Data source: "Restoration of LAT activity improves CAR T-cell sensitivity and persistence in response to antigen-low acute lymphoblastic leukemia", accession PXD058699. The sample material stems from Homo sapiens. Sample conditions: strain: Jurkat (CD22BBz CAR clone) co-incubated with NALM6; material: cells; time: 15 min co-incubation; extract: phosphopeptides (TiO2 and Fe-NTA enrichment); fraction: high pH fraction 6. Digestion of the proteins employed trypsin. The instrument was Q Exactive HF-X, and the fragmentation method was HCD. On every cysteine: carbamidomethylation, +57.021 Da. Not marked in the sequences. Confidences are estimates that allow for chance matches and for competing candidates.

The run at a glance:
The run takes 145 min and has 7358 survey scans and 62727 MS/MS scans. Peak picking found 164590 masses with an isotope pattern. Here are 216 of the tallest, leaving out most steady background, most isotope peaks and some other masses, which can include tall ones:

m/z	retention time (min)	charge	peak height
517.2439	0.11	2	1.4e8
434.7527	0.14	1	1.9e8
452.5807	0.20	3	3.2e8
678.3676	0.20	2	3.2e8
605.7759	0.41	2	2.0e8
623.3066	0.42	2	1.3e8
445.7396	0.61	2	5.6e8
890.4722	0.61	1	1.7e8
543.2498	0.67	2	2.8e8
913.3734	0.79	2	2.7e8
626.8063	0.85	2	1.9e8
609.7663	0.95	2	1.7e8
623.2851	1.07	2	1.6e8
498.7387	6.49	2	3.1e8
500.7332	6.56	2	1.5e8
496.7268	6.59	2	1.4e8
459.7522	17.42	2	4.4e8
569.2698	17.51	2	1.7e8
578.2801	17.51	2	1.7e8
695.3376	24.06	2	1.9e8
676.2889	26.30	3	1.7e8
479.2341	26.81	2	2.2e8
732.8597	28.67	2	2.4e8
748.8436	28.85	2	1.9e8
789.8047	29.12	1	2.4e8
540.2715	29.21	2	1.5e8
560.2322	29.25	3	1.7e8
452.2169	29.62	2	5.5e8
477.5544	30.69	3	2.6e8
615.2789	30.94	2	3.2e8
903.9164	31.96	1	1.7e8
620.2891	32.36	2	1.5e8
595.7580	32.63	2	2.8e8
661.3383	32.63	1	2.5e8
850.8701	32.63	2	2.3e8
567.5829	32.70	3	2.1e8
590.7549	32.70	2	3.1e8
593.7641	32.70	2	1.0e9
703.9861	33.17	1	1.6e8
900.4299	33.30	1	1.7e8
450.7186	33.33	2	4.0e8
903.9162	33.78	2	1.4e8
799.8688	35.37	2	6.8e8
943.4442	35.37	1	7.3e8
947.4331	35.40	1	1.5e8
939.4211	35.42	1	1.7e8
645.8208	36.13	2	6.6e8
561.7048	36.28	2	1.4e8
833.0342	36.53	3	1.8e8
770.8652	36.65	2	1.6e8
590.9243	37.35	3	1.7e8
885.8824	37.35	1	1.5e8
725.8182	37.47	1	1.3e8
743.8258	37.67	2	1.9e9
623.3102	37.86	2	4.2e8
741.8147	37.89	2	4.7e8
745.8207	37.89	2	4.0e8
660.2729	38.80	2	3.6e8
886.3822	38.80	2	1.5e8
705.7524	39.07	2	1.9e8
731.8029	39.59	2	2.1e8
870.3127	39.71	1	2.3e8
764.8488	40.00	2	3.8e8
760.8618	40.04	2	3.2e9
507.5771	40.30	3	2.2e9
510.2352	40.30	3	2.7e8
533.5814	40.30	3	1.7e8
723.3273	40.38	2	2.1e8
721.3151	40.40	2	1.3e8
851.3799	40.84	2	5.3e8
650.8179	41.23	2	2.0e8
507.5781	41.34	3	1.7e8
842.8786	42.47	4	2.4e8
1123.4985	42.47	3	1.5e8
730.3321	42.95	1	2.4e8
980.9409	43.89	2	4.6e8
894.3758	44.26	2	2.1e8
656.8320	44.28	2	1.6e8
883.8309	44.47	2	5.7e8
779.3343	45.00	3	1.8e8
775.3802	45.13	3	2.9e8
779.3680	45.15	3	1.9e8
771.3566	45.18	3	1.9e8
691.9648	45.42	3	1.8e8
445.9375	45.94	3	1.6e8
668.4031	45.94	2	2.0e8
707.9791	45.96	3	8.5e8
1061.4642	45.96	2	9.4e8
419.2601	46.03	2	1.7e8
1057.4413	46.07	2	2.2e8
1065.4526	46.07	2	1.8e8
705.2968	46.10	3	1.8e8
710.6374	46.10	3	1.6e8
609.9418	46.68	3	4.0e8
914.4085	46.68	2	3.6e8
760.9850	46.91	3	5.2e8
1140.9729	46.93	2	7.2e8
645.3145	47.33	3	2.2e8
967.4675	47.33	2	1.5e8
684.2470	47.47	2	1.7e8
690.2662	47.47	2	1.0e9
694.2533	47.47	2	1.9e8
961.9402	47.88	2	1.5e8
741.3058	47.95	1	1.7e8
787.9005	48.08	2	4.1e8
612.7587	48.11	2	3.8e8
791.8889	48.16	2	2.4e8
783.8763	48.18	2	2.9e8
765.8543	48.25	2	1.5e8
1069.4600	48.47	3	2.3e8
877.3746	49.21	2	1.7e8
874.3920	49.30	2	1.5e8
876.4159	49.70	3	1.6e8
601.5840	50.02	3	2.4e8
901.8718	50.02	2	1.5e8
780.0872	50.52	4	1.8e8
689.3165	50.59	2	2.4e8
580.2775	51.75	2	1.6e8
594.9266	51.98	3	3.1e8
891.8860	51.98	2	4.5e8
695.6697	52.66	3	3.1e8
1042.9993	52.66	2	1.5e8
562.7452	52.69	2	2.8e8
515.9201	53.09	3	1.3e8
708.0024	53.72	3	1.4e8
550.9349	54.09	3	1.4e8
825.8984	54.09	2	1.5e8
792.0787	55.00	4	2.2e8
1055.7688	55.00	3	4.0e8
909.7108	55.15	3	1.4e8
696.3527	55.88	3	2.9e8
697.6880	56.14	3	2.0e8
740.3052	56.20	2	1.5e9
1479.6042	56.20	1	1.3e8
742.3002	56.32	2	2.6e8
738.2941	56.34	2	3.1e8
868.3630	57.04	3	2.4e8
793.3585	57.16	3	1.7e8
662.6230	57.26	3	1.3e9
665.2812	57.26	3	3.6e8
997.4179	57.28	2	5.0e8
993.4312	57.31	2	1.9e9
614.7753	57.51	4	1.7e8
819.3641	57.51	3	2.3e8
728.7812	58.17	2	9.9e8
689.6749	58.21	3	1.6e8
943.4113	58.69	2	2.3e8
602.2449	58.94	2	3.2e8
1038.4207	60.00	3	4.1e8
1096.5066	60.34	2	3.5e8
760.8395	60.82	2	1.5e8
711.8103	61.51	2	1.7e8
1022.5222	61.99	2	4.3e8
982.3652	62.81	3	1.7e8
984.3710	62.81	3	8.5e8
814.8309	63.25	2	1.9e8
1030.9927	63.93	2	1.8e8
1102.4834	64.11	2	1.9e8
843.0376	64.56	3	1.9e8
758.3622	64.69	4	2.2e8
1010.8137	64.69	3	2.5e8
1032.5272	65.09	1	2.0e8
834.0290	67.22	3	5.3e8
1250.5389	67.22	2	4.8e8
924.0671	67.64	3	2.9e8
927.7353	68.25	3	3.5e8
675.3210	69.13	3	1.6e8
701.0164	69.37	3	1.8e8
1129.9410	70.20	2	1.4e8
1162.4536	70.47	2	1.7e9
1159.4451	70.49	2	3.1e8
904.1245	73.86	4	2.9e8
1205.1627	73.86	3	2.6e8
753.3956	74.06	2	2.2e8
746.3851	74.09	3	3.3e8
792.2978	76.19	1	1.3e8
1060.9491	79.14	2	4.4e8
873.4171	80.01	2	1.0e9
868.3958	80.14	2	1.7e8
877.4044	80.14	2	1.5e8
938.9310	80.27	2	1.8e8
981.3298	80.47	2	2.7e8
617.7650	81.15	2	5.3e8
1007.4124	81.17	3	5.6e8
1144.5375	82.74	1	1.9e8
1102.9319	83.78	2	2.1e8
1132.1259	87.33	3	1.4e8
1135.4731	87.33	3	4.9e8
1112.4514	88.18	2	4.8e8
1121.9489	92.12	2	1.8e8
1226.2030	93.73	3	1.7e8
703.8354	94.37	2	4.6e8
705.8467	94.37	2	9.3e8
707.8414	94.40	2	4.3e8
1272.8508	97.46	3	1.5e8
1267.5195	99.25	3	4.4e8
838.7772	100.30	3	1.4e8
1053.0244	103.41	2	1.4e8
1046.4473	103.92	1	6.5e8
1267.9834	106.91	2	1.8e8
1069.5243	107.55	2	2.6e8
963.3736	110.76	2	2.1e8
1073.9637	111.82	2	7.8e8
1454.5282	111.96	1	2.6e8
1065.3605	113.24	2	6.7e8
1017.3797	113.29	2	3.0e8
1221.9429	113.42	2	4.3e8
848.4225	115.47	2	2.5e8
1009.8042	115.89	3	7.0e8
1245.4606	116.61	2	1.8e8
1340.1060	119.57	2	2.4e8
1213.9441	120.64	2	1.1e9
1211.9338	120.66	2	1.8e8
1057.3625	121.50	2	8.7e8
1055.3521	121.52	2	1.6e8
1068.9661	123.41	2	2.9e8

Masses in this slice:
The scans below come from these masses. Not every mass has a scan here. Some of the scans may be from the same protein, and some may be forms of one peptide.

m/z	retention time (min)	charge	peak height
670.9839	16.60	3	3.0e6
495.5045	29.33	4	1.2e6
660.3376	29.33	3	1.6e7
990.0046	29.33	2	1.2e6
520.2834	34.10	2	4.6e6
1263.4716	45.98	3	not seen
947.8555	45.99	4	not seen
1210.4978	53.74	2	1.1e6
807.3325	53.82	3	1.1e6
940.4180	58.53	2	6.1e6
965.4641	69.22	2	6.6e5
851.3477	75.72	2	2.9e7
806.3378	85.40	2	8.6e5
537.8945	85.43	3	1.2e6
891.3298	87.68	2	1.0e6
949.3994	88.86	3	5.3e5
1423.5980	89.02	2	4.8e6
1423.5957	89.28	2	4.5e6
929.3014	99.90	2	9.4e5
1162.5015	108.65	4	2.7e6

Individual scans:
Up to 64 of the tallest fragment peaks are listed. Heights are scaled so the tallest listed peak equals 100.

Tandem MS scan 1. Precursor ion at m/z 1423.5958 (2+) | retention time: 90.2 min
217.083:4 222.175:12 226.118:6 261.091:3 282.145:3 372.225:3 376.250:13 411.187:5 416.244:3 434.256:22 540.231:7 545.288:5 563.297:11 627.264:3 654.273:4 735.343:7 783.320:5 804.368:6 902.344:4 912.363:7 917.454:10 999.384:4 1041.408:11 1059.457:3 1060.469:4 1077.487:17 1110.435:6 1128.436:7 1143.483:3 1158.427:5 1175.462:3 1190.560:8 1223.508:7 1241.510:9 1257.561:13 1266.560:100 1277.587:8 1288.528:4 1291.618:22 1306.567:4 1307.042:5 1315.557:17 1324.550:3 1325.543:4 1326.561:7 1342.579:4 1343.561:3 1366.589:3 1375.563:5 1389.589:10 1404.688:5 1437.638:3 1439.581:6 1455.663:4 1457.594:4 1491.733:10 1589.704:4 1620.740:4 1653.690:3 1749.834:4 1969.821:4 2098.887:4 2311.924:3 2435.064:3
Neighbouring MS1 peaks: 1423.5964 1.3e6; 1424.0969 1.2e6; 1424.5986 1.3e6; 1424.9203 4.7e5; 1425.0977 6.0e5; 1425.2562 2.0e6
Ions assigned: y2 +AK[Label:2H(4)] at 222.175; y4 +PD at 434.256; y5 +E at 563.297; y7 +GD at 735.343; y8 +S[Phospho] at 902.344; y10 +CL at 1175.462; y12 +TL at 1389.589; y14 +SI at 1589.704; y23 2+ at 1315.557; b2 +SE at 217.083; b4 +PP at 411.187; b6 +SE at 627.264; b9 +ENE at 999.384; b10 +E at 1128.436; b13 +ESI at 1457.594; y4-H2O at 416.244; y5-H2O at 545.288; y8-H3PO4 at 804.368; y9-H3PO4 at 917.454; y10-H3PO4 at 1077.487; y10-NH3 at 1158.427; y11-H3PO4 at 1190.560; y12-H3PO4 at 1291.618; y13-H3PO4 at 1404.688; y14-H3PO4 at 1491.733; y16-H3PO4 at 1749.834; y22-H3PO4 at 2435.064; y23-H3PO4 2+ at 1266.560; y23-NH3 2+ at 1307.042; b10-H2O at 1110.435; b13-H2O at 1439.581; internal PPS at 282.145; internal PPSEE at 540.231; internal PPSEEN at 654.273
Possible identities:
  SEPPSEENEEESITLCLS[Phospho]GDEPDAK[Label:2H(4)], confident, 99%

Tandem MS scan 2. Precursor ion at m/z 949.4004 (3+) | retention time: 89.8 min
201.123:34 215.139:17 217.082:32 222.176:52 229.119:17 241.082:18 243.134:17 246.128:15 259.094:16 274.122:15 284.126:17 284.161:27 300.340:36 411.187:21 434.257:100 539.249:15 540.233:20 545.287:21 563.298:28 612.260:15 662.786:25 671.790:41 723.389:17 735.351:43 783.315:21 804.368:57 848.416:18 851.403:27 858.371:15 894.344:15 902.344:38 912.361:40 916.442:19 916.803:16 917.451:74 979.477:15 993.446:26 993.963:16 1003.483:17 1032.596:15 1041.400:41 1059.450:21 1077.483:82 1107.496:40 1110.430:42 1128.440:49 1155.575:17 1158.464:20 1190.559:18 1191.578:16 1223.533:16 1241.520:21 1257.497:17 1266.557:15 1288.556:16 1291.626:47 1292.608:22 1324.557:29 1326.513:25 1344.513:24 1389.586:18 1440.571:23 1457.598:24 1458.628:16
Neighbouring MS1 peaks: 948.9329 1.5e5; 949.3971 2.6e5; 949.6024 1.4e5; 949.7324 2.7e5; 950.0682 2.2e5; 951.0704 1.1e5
The same neutral mass as scan 1, at another charge and at about the same time. The peaks in common include that scan's b10, b13, y2, y4, y5, y7, y8 and y12.
Ions assigned: y2 +AK[Label:2H(4)] at 222.176; y4 +PD at 434.257; y5 +E at 563.298; y7 +GD at 735.351; y8 +S[Phospho] at 902.344; y11 +LCL at 1288.556; y12 +T at 1389.586; b2 +SE at 217.082; b4 +PP at 411.187; b10 at 1128.440; b11 +E at 1257.497; b12 +S at 1344.513; b13 +I at 1457.598; y5-H2O at 545.287; y8-H3PO4 at 804.368; y9-H3PO4 at 917.451; y10-H3PO4 at 1077.483; y10-H3PO4 2+ at 539.249; y11-H3PO4 at 1190.559; y12-H3PO4 at 1291.626; y23-H3PO4 2+ at 1266.557; b10-H2O at 1110.430; b12-H2O at 1326.513; b13-NH3 at 1440.571; internal SI at 201.123; internal IT at 215.139; internal EE-H2O at 241.082; internal LC-CO at 246.128; internal EE at 259.094; internal LC at 274.122; internal PDA at 284.126; internal PPSEE at 540.233
Possible identities:
  SEPPSEENEEESITLCLS[Phospho]GDEPDAK[Label:2H(4)], confident, 99%

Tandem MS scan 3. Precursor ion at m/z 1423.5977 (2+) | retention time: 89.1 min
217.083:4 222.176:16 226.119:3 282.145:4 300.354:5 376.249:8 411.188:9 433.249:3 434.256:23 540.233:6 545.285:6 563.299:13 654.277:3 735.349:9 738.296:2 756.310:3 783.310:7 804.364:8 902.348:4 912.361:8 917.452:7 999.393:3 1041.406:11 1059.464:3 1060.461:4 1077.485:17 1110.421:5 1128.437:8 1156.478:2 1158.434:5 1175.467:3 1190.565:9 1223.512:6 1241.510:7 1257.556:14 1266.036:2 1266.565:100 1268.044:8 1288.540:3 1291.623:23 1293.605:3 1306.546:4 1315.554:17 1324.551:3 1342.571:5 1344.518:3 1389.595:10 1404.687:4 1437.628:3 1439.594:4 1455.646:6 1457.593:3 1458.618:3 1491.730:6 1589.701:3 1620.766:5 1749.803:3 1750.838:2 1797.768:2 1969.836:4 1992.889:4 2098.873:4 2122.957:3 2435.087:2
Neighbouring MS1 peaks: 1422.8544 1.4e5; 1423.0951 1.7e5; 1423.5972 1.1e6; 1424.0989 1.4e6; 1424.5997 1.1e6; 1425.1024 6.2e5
The same neutral mass as scan 2, at another charge. The peaks in common include that scan's b13, y2, y4, y5, y7, y8, y11 and y12.
Ions assigned: y2 +AK[Label:2H(4)] at 222.176; y4 +PD at 434.256; y5 +E at 563.299; y7 +GD at 735.349; y8 +S[Phospho] at 902.348; y10 +CL at 1175.467; y11 +L at 1288.540; y12 +T at 1389.595; y14 +SI at 1589.701; y23 2+ at 1315.554; b2 +SE at 217.083; b4 +PP at 411.188; b7 +SEE at 756.310; b9 +NE at 999.393; b10 +E at 1128.437; b12 +ES at 1344.518; b13 +I at 1457.593; y5-H2O at 545.285; y8-H3PO4 at 804.364; y9-H3PO4 at 917.452; y10-H3PO4 at 1077.485; y10-NH3 at 1158.434; y11-H3PO4 at 1190.565; y12-H3PO4 at 1291.623; y14-H3PO4 at 1491.730; y15-H3PO4 at 1620.766; y18-H3PO4 at 1992.889; y22-H3PO4 at 2435.087; y23-H3PO4 2+ at 1266.565; y23-H2O 2+ at 1306.546; b7-H2O at 738.296; b10-H2O at 1110.421; b13-H2O at 1439.594; internal PPS at 282.145; internal PPSEE at 540.233; internal PPSEEN at 654.277
Possible identities:
  SEPPSEENEEESITLCLS[Phospho]GDEPDAK[Label:2H(4)], confident, 99%

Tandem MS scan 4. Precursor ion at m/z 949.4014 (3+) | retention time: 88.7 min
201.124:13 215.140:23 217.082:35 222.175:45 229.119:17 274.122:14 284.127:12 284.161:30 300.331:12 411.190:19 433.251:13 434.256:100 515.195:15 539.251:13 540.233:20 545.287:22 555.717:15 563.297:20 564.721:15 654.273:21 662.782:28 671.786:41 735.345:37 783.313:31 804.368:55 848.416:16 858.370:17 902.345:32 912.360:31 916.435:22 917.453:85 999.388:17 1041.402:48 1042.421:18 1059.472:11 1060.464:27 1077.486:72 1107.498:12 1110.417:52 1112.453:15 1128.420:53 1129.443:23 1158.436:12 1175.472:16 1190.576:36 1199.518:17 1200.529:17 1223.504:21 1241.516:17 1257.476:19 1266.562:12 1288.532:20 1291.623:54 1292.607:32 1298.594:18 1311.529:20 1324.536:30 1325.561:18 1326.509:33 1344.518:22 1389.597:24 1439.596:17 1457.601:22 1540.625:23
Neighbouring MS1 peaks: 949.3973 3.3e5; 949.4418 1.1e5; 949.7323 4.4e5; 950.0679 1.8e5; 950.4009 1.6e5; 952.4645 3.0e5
The same neutral mass as scan 3, at another charge and at about the same time. Recurring here: that scan's y2, y4, y5, y7, y8, y10, y11 and y12.
Ions assigned: y2 +AK[Label:2H(4)] at 222.175; y4 +PD at 434.256; y5 +E at 563.297; y7 +GD at 735.345; y8 +S[Phospho] at 902.345; y10 +CL at 1175.472; y11 +L at 1288.532; y12 +T at 1389.597; b2 +SE at 217.082; b4 +PP at 411.190; b9 at 999.388; b10 +E at 1128.420; b11 +E at 1257.476; b12 +S at 1344.518; b13 +I at 1457.601; y5-H2O at 545.287; y8-H3PO4 at 804.368; y9-H3PO4 at 917.453; y10-H3PO4 at 1077.486; y10-NH3 at 1158.436; y10-H3PO4 2+ at 539.251; y11-H3PO4 at 1190.576; y12-H3PO4 at 1291.623; y23-H3PO4 2+ at 1266.562; b10-H2O at 1110.417; b12-H2O at 1326.509; b13-H2O at 1439.596; b14-H2O at 1540.625; internal SI at 201.124; internal IT at 215.140; internal LC at 274.122; internal PPSEE at 540.233; internal PPSEEN at 654.273
Possible identities:
  SEPPSEENEEESITLCLS[Phospho]GDEPDAK[Label:2H(4)], confident, 99%

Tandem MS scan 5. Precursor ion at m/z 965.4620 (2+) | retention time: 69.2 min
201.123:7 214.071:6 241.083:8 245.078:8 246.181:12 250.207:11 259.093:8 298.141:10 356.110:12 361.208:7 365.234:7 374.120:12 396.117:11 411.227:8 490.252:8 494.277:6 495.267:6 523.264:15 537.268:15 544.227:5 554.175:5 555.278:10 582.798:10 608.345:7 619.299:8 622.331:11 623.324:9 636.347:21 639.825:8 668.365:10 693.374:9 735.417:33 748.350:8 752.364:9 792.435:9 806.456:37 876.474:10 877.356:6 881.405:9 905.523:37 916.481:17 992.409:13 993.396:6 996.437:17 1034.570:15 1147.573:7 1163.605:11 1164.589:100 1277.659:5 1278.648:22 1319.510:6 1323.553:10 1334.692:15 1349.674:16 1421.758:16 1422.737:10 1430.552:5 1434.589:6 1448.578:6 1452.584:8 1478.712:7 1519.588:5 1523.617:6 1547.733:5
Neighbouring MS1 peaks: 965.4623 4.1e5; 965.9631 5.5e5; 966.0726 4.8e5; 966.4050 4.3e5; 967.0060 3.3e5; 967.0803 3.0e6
Ions assigned: y10 at 1164.589; y10 2+ at 582.798; y12 +GL at 1334.692; b3 +S[Phospho]VE at 396.117; b3-H3PO4 at 298.141; b4-H3PO4 at 411.227; b6-H3PO4 at 555.278; b7-H3PO4 at 668.365; prec-H3PO4 2+ at 916.481
Possible identities:
  S[Phospho]VELSGLPSTSQQHFAR[Label:13C(6)], fairly confident, 90%

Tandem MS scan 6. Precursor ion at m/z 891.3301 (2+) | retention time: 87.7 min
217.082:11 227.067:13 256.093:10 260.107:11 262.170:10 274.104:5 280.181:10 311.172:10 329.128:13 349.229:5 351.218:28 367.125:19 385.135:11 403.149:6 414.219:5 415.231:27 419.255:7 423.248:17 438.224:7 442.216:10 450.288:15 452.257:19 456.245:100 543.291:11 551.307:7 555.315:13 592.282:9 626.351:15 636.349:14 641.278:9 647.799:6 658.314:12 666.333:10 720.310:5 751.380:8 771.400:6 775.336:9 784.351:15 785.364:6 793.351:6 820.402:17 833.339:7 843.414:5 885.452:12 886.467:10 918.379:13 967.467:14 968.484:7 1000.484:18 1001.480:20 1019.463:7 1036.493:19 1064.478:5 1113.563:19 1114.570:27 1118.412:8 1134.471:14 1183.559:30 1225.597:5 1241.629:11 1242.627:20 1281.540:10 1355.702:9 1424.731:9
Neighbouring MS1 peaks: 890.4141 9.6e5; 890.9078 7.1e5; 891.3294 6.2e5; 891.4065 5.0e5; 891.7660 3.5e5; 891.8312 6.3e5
Ions assigned: y2 +EK[Label:2H(4)] at 280.181; y3 +A at 351.218; y4 +V at 450.288; y6 +GE at 636.349; y7 +D at 751.380; y8 +S[Phospho] at 918.379; b3 +EGS at 274.104; b4 +E at 403.149; y2-H2O at 262.170; y8-H3PO4 at 820.402; y9-H3PO4 at 967.467; y10-H3PO4 at 1134.471; y11-H3PO4 at 1281.540; y11-H3PO4 2+ at 641.278; b3-H2O at 256.093; b4-H2O at 385.135
Possible identities:
  EGSEFS[Phospho]FS[Phospho]DGEVAEK[Label:2H(4)], confident, 99%

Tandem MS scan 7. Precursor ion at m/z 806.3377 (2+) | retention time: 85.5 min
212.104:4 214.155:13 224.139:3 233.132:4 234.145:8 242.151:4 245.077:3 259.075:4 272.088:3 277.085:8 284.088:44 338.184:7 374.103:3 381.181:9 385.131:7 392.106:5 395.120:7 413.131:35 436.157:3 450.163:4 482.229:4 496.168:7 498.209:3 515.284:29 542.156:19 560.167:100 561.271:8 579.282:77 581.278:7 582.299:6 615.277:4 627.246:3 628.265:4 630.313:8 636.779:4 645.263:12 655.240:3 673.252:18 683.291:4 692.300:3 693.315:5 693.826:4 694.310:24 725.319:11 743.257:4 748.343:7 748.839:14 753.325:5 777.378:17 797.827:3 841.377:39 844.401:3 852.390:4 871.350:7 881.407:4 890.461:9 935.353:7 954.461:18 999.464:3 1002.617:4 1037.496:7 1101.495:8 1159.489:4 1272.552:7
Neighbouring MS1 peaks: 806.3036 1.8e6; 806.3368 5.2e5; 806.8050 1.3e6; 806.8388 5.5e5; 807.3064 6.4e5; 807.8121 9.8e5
Ions assigned: y3 +HS[Phospho]L at 436.157; y5 +FC at 743.257; b2 +QI at 242.151; y3-H3PO4 at 338.184; y4-H3PO4 at 498.209; y7-H3PO4 at 881.407; y10-H3PO4 at 1272.552; y10-H3PO4 2+ at 636.779; y11-H3PO4 2+ at 693.315; b2-H2O at 224.139; b5-H2O at 615.277; b6-NH3 at 753.325; b7-NH3 at 852.390; b8-NH3 at 999.464; b9-NH3 at 1159.489; a2 at 214.155; prec-NH3 2+ at 797.827
Possible identities:
  QIFEDHVFCHS[Phospho]L, fairly confident, 90%

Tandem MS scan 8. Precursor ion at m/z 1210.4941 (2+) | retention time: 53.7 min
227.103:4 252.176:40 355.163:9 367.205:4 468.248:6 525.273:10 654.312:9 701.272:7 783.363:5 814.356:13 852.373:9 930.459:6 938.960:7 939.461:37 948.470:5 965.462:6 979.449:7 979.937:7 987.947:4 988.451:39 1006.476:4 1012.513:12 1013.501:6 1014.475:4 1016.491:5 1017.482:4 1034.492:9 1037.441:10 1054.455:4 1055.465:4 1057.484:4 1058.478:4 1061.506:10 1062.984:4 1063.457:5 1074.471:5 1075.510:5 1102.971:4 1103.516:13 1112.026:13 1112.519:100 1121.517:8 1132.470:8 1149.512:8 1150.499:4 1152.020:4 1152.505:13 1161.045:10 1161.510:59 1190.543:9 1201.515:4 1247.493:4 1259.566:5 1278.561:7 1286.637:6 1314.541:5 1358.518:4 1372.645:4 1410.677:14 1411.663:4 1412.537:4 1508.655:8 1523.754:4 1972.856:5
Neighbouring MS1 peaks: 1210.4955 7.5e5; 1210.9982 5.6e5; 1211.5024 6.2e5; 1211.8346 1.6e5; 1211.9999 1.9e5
Ions assigned: y2 +AR[Label:13C(6)] at 252.176; y3 +D at 367.205; y5 +SA at 525.273; y6 +E at 654.312; y7 +E at 783.363; y9 +LS[Phospho] at 1063.457; y17 2+ at 1037.441; b7 at 701.272; b8 +I at 814.356; b10 +K[Label:2H(4)]E at 1075.510; b11 +D at 1190.543; y8-H3PO4 at 852.373; y9-H3PO4 at 965.462; y10-H3PO4 at 1132.470; y11-H3PO4 at 1247.493; y13-H3PO4 at 1508.655; y17-H3PO4 2+ at 988.451; y19-H3PO4 2+ at 1074.471; b10-NH3 at 1058.478; b12-H3PO4 at 1259.566; b13-H3PO4 at 1372.645; prec-H3PO4 2+ at 1161.510; internal PE at 227.103; internal PEQ at 355.163; internal PEQI at 468.248
Possible identities:
  SSGDPEQIK[Label:2H(4)]EDS[Phospho]LS[Phospho]EESADAR[Label:13C(6)], confident, 99%

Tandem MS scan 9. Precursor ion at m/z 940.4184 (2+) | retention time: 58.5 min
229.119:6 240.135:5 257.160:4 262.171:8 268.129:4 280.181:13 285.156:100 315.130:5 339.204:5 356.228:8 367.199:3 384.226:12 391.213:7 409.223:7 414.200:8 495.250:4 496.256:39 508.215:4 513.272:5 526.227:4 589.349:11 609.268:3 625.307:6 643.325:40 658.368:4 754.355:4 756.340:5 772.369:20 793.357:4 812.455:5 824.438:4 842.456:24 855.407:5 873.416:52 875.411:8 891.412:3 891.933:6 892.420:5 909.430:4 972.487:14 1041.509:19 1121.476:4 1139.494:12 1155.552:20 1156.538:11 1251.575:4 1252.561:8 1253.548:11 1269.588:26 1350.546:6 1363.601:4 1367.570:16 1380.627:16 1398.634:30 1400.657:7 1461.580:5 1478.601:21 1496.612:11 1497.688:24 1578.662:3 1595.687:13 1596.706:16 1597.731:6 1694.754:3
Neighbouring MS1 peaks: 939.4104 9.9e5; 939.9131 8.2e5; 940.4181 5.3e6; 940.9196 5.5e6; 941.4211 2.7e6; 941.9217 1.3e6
Ions assigned: y2 +EK[Label:2H(4)] at 280.181; y3 +E at 409.223; y4 +S at 496.256; y5 +F at 643.325; y6 +E at 772.369; y7 +T at 873.416; y8 +V at 972.487; y9 +S[Phospho] at 1139.494; y11 +NN at 1367.570; y12 +E at 1496.612; y13 +V at 1595.687; y14 +V at 1694.754; b3 +GQV at 285.156; b4 +V at 384.226; b5 +E at 513.272; y2-H2O at 262.171; y3-H2O at 391.213; y6-H2O at 754.355; y7-H2O at 855.407; y9-H3PO4 at 1041.509; y9-H2O at 1121.476; y10-H3PO4 at 1155.552; y11-H3PO4 at 1269.588; y11-NH3 at 1350.546; y12-H3PO4 at 1398.634; y12-H2O at 1478.601; y13-NH3 at 1578.662; b3-NH3 at 268.129; b4-NH3 at 367.199; a3 at 257.160; a4 at 356.228; internal VE at 229.119
Possible identities:
  GQVVENNS[Phospho]VTEFSEEK[Label:2H(4)], confident, 99%

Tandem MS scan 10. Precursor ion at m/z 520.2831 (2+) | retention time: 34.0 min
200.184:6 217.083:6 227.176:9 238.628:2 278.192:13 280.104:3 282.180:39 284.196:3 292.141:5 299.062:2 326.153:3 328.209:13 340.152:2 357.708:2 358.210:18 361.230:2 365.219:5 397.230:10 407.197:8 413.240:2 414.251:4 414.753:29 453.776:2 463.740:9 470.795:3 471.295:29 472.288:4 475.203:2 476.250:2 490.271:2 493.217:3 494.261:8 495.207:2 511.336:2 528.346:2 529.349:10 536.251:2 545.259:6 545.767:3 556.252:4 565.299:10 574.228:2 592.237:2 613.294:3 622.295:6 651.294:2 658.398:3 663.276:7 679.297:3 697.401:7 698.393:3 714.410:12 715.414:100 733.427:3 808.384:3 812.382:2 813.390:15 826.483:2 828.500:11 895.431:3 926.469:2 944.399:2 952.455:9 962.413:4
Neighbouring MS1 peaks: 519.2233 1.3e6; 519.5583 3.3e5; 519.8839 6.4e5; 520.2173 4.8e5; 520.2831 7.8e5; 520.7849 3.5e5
Ions assigned: y2 +FR[Label:13C(6)] at 328.209; y3 +S[Phospho] at 495.207; y6 +GEK[Label:2H(4)] at 813.390; y6 2+ at 407.197; y7 +I at 926.469; y7 2+ at 463.740; b2 +II at 227.176; b3 +G at 284.196; b4 +E at 413.240; y3-H3PO4 at 397.230; y4-H3PO4 at 529.349; y5-H3PO4 at 658.398; y6-H3PO4 at 715.414; y6-H3PO4 2+ at 358.210; y7-H3PO4 at 828.500; y7-H3PO4 2+ at 414.753; prec-H3PO4 2+ at 471.295
Possible identities:
  IIGEK[Label:2H(4)]S[Phospho]FR[Label:13C(6)], confident, 99%

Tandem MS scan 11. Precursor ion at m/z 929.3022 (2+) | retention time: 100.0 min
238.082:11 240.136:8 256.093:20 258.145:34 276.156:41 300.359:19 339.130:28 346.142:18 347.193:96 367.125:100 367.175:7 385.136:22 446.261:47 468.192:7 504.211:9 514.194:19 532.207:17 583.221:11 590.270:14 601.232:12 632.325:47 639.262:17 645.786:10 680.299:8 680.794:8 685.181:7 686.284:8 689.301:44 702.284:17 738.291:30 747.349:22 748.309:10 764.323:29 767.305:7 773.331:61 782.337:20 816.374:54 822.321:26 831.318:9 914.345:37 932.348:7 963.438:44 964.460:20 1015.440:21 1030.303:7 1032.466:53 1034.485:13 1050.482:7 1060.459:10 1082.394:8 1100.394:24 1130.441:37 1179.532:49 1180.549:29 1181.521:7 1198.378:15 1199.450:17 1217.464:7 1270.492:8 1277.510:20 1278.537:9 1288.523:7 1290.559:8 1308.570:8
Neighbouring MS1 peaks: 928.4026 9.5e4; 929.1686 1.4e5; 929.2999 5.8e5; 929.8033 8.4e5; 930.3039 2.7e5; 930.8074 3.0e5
Ions assigned: y2 +EK at 276.156; y3 +A at 347.193; y4 +V at 446.261; y6 +GE at 632.325; y7 +D at 747.349; y8 +S[Phospho] at 914.345; y2-H2O at 258.145; y8-H3PO4 at 816.374; y9-H3PO4 at 963.438; y10-H3PO4 at 1130.441; y11-H3PO4 at 1277.510; y11-H3PO4 2+ at 639.262; b3-H3PO4 at 256.093; b4-H3PO4 at 385.136; b5-H3PO4 at 532.207
Possible identities:
  EGS[Phospho]EFS[Phospho]FS[Phospho]DGEVAEK, fairly confident, 95%

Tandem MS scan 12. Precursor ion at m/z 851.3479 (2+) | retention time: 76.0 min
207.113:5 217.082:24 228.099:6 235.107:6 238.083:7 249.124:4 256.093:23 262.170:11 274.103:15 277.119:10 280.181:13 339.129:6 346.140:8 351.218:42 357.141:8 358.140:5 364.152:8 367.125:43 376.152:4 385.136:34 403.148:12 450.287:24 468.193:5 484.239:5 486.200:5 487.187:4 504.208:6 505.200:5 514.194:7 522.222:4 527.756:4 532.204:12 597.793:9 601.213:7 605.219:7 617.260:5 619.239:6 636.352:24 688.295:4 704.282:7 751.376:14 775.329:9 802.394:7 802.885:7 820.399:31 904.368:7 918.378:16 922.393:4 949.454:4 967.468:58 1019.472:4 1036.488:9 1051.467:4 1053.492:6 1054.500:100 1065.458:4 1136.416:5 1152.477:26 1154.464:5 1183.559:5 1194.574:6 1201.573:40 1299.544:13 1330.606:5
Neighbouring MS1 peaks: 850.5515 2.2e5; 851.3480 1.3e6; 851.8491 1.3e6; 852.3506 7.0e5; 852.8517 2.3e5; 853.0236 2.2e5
Relative to scan 6, the neutral mass is about 79.96 Da lighter. Recurring here: scan 6's b3, b4, y2, y3, y4, y6, y7 and y8.
Ions assigned: y2 +EK[Label:2H(4)] at 280.181; y3 +A at 351.218; y4 +V at 450.287; y6 +GE at 636.352; y7 +D at 751.376; y8 +S[Phospho] at 918.378; y10 +SF at 1152.477; y11 +F at 1299.544; b3 +EGS at 274.103; b4 +E at 403.148; y2-H2O at 262.170; y8-H3PO4 at 820.399; y9-H3PO4 at 967.468; y9-H3PO4 2+ at 484.239; y10-H3PO4 at 1054.500; y10-H3PO4 2+ at 527.756; y11-H3PO4 at 1201.573; y12-H3PO4 at 1330.606; b3-H2O at 256.093; b4-H2O at 385.136; b5-H2O at 532.204; b6-H2O at 619.239; internal FS-CO at 207.113; internal SE at 217.082; internal FS at 235.107; internal EF-CO at 249.124; internal EF at 277.119; internal SEF-H2O at 346.140; internal SEF at 364.152
Possible identities:
  EGSEFSFS[Phospho]DGEVAEK[Label:2H(4)], confident, 99%

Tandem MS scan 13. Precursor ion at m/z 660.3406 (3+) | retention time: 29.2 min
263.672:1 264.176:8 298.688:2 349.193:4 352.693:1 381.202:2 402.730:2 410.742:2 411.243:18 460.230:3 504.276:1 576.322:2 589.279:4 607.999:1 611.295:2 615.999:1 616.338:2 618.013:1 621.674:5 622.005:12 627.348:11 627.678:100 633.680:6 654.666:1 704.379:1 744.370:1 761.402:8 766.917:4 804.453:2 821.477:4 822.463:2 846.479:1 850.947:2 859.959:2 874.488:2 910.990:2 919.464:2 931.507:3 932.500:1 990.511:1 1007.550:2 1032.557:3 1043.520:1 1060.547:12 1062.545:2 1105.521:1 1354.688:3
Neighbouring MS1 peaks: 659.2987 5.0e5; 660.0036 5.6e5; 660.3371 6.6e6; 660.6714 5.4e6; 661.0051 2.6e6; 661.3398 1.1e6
Ions assigned: y4 2+ at 264.176; y7 +PQS[Phospho] at 919.464; y7 2+ at 460.230; y9 +GE at 1105.521; b3 +R[Label:13C(6)]AD at 349.193; b5 +LN at 576.322; b6 +Q at 704.379; b6 2+ at 352.693; b7 +G at 761.402; b7 2+ at 381.202; b8 +I at 874.488; b9 +G at 931.507; b10 +E at 1060.547; y5-H3PO4 2+ at 298.688; y7-H3PO4 at 821.477; y7-H3PO4 2+ at 411.243; y9-H3PO4 at 1007.550; y9-H3PO4 2+ at 504.276; y14-H3PO4 2+ at 766.917; y16-H3PO4 2+ at 859.959; b7-NH3 at 744.370; b10-NH3 at 1043.520; b13-H3PO4 at 1354.688; b16-H3PO4 2+ at 850.947; a10 at 1032.557; prec-H3PO4 3+ at 627.678; prec-NH3 3+ at 654.666
Possible identities:
  R[Label:13C(6)]ADLNQGIGEPQS[Phospho]PSR[Label:13C(6)]R[Label:13C(6)], fairly confident, 95%

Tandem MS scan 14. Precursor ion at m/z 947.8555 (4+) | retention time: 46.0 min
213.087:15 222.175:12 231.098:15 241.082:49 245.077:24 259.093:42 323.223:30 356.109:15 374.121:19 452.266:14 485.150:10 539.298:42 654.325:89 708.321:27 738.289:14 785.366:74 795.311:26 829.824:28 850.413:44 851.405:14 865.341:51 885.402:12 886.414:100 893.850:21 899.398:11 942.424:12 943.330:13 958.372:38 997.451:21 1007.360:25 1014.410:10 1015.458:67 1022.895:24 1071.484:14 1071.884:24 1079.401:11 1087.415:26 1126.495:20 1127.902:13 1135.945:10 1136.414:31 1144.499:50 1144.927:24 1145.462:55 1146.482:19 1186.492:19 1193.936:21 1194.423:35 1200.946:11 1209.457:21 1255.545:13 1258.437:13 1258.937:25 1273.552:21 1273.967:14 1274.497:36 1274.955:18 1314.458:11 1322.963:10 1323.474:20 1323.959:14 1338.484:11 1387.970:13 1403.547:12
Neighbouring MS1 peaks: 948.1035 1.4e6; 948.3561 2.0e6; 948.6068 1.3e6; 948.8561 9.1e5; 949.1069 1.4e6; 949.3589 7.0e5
Ions assigned: y2 +AK[Label:2H(4)] at 222.175; y3 +T at 323.223; y4 +E at 452.266; y5 +S at 539.298; y6 +D at 654.325; y7 +M at 785.366; y8 +T at 886.414; y9 +E at 1015.458; y10 +E at 1144.499; y11 +E at 1273.552; b6 at 708.321; b8 +PH at 942.424; b9 +E at 1071.484; b10 +D at 1186.492; b12 2+ +CE at 738.289; b13 2+ +N at 795.311; b17 2+ at 1007.360; b18 2+ +E at 1071.884; b19 2+ +E at 1136.414; b21 2+ +DE at 1258.437; b22 2+ +E at 1322.963; y9-H2O at 997.451; y10-H2O at 1126.495; y11-H2O at 1255.545; b14-H3PO4 2+ at 829.824; b15-H3PO4 2+ at 865.341; b16-H3PO4 2+ at 893.850; b17-H3PO4 2+ at 958.372; b18-H3PO4 2+ at 1022.895; b19-H3PO4 2+ at 1087.415; b19-NH3 2+ at 1127.902; b20-H3PO4 2+ at 1144.927; b21-H3PO4 2+ at 1209.457; b22-H3PO4 2+ at 1273.967; b22-NH3 2+ at 1314.458; b23-H3PO4 2+ at 1338.484; internal ET-H2O at 213.087; internal ET at 231.098; internal EE-H2O at 241.082; internal ED at 245.077; internal EE at 259.093; internal EED-H2O at 356.109; internal EED at 374.121; b21 2+ iso1 at 1258.937; b22 2+ iso1 at 1323.474
Possible identities:
  DAACQR[Label:13C(6)]PHEDCENS[Phospho]AGEEEDEEEETMDSETAK[Label:2H(4)], confident, 99%

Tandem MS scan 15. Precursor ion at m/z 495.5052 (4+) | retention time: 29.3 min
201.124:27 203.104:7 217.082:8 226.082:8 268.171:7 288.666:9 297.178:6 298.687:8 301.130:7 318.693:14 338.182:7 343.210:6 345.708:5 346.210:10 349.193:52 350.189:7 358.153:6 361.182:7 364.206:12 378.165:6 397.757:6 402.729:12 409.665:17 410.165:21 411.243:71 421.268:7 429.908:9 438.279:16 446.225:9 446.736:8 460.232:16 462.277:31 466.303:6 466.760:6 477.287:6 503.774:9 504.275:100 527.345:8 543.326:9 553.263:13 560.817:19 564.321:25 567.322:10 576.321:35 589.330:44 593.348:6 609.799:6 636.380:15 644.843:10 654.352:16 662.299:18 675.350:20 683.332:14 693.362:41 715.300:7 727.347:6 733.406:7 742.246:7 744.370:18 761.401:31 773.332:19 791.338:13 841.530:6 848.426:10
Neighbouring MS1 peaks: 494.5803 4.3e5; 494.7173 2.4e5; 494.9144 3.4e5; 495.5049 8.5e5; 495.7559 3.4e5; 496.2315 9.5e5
Same neutral mass as scan 13, at another charge and at about the same time. Shared peaks include scan 13's b3, b5, b7 and y7 2+.
Ions assigned: y4 at 527.345; y7 2+ +PQS[Phospho] at 460.232; y9 2+ +GE at 553.263; b3 +R[Label:13C(6)]AD at 349.193; b4 +L at 462.277; b5 +N at 576.321; b5 2+ at 288.666; b7 +QG at 761.401; y5-H3PO4 2+ at 298.687; y7-H3PO4 2+ at 411.243; y9-H3PO4 2+ at 504.275; y10-H3PO4 2+ at 560.817; y11-H3PO4 2+ at 589.330; b7-NH3 at 744.370; a7 at 733.406
Possible identities:
  R[Label:13C(6)]ADLNQGIGEPQS[Phospho]PSR[Label:13C(6)]R[Label:13C(6)], fairly confident, 90%
  R[Label:13C(6)]ADLNQGIGEPQSPS[Phospho]R[Label:13C(6)]R[Label:13C(6)], doubtful, 10%

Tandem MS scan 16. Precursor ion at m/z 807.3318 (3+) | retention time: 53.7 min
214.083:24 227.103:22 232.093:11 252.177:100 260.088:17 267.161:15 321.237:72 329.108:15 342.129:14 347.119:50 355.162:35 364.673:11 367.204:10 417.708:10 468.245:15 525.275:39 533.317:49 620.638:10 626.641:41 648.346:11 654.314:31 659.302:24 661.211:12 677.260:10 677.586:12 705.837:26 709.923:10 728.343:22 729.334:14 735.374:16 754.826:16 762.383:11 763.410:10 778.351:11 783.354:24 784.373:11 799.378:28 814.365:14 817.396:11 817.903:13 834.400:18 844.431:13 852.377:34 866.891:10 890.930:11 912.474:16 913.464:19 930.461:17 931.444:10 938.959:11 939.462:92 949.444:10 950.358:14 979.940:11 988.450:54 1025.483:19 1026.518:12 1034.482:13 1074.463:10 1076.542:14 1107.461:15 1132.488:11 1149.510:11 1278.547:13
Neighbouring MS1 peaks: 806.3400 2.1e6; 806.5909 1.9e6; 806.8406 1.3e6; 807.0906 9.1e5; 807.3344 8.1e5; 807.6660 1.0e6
The same neutral mass as scan 8, at another charge and at about the same time. Recurring here: scan 8's b8, y2, y3, y5, y6 and y7.
Ions assigned: y2 +AR[Label:13C(6)] at 252.177; y3 +D at 367.204; y5 +SA at 525.275; y6 +E at 654.314; y7 +E at 783.354; y8 +S[Phospho] at 950.358; b3 +SSG at 232.093; b4 +D at 347.119; b8 at 814.365; y8-H3PO4 at 852.377; y13-H3PO4 2+ at 754.826; y17-H3PO4 2+ at 988.450; y19-H3PO4 2+ at 1074.463; b3-H2O at 214.083; b4-H2O at 329.108; internal SGD at 260.088; internal DPE at 342.129; internal PEQ at 355.162; internal PEQI at 468.245
Possible identities:
  SSGDPEQIK[Label:2H(4)]EDS[Phospho]LS[Phospho]EESADAR[Label:13C(6)], confident, 99%

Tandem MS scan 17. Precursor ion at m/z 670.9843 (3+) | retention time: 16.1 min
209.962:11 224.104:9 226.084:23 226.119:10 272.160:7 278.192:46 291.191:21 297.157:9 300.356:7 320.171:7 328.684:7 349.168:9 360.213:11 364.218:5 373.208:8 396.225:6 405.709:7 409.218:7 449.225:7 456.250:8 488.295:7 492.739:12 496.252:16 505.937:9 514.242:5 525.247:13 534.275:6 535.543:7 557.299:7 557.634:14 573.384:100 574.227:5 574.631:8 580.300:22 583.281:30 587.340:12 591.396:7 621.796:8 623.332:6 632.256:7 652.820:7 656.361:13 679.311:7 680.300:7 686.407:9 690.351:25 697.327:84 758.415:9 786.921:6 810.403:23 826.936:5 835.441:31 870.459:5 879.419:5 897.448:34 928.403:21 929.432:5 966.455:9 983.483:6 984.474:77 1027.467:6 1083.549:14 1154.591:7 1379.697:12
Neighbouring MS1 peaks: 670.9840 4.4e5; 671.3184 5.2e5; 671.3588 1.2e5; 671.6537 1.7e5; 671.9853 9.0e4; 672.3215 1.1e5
Ions assigned: no assignments
Possible identities: unidentified

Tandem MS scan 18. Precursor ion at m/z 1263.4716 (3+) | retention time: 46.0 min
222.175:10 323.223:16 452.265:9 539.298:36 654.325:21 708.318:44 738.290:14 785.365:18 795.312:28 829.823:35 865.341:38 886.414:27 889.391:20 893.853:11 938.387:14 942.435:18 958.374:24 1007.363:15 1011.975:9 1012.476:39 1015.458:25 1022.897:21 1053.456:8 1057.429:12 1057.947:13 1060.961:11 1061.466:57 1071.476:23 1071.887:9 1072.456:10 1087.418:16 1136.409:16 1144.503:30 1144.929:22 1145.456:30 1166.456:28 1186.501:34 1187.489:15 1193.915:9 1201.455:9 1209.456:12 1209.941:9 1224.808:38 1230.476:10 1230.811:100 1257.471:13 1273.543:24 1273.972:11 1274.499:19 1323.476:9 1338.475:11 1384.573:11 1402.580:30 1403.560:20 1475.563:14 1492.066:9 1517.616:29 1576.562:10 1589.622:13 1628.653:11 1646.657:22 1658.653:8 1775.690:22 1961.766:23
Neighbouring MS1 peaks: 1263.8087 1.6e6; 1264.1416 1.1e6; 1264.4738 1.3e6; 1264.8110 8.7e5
The same neutral mass as scan 14, at another charge and at about the same time. Shared peaks include scan 14's y4, y5, y6, y7, y8, y9, y10 and y11.
Ions assigned: y2 +AK[Label:2H(4)] at 222.175; y3 +T at 323.223; y4 +E at 452.265; y5 +S at 539.298; y6 +D at 654.325; y7 +M at 785.365; y8 +T at 886.414; y9 +E at 1015.458; y10 +E at 1144.503; y11 +E at 1273.543; y12 +E at 1402.580; y13 +D at 1517.616; y14 +E at 1646.657; y15 +E at 1775.690; y17 +GE at 1961.766; y30 3+ at 1201.455; b6 at 708.318; b8 +PH at 942.435; b9 +E at 1071.476; b10 +D at 1186.501; b12 +CE at 1475.563; b12 2+ at 738.290; b13 +N at 1589.622; b13 2+ at 795.312; b17 2+ at 1007.363; b18 2+ +E at 1071.887; b19 2+ +E at 1136.409; b20 2+ +D at 1193.915; y12-H2O at 1384.573; y14-H2O at 1628.653; y26-H3PO4 2+ at 1492.066; b9-H2O at 1053.456; b14-H3PO4 at 1658.653; b14-H3PO4 2+ at 829.823; b15-H3PO4 2+ at 865.341; b16-H3PO4 2+ at 893.853; b17-H3PO4 2+ at 958.374; b18-H3PO4 2+ at 1022.897; b19-H3PO4 2+ at 1087.418; b20-H3PO4 2+ at 1144.929; b21-H3PO4 2+ at 1209.456; b22-H3PO4 2+ at 1273.972; b27-H3PO4 2+ at 1576.562; prec-H3PO4 3+ at 1230.811; prec-H2O 3+ at 1257.471
Possible identities:
  DAACQR[Label:13C(6)]PHEDCENS[Phospho]AGEEEDEEEETMDSETAK[Label:2H(4)], confident, 99%

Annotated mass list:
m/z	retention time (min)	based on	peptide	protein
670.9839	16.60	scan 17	unassigned	-
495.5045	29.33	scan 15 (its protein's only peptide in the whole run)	R[Label:13C(6)]ADLNQGIGEPQS[Phospho]PSR[Label:13C(6)]R[Label:13C(6)] (site uncertain)	EFHD2 (rests on one peptide)
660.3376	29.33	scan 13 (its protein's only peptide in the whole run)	R[Label:13C(6)]ADLNQGIGEPQS[Phospho]PSR[Label:13C(6)]R[Label:13C(6)]	EFHD2 (rests on one peptide)
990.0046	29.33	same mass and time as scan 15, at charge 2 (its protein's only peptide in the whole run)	R[Label:13C(6)]ADLNQGIGEPQS[Phospho]PSR[Label:13C(6)]R[Label:13C(6)] (site uncertain)	EFHD2 (rests on one peptide)
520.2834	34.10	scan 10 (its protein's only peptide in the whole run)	IIGEK[Label:2H(4)]S[Phospho]FR[Label:13C(6)]	PRKD2 (or a close relative) (rests on one peptide)
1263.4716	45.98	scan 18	DAACQR[Label:13C(6)]PHEDCENS[Phospho]AGEEEDEEEETMDSETAK[Label:2H(4)]	BACH2
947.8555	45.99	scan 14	DAACQR[Label:13C(6)]PHEDCENS[Phospho]AGEEEDEEEETMDSETAK[Label:2H(4)]	BACH2
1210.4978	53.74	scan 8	SSGDPEQIK[Label:2H(4)]EDS[Phospho]LS[Phospho]EESADAR[Label:13C(6)]	RIOK2
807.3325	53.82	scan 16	SSGDPEQIK[Label:2H(4)]EDS[Phospho]LS[Phospho]EESADAR[Label:13C(6)]	RIOK2
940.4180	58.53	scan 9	GQVVENNS[Phospho]VTEFSEEK[Label:2H(4)]	RIOK2
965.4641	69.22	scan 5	S[Phospho]VELSGLPSTSQQHFAR[Label:13C(6)]	BACH2
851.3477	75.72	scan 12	EGSEFSFS[Phospho]DGEVAEK[Label:2H(4)]	RIOK2
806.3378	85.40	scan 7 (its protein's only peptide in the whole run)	QIFEDHVFCHS[Phospho]L	CALCOCO2 (rests on one peptide)
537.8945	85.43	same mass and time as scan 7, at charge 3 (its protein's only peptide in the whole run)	QIFEDHVFCHS[Phospho]L	CALCOCO2 (rests on one peptide)
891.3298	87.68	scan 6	EGSEFS[Phospho]FS[Phospho]DGEVAEK[Label:2H(4)]	RIOK2
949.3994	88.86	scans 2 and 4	SEPPSEENEEESITLCLS[Phospho]GDEPDAK[Label:2H(4)]	BACH2
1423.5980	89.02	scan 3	SEPPSEENEEESITLCLS[Phospho]GDEPDAK[Label:2H(4)]	BACH2
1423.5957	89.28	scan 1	SEPPSEENEEESITLCLS[Phospho]GDEPDAK[Label:2H(4)]	BACH2
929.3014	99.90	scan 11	EGS[Phospho]EFS[Phospho]FS[Phospho]DGEVAEK	RIOK2
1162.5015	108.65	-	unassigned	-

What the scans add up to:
- Scans 1, 2, 3, 4, 5, 14 and 18: 3 peptides of Transcription regulator protein BACH2 (BACH2, Q9BYV9). These scans cover residues 146-177, 277-301 and 350-366 of its 841 residues.
- Scans 6, 8, 9, 11, 12 and 16: 3 peptides of Serine/threonine-protein kinase RIO2 (RIOK2, Q9BVS4). These scans cover residues 330-344, 369-389 and 405-420 of its 552 residues.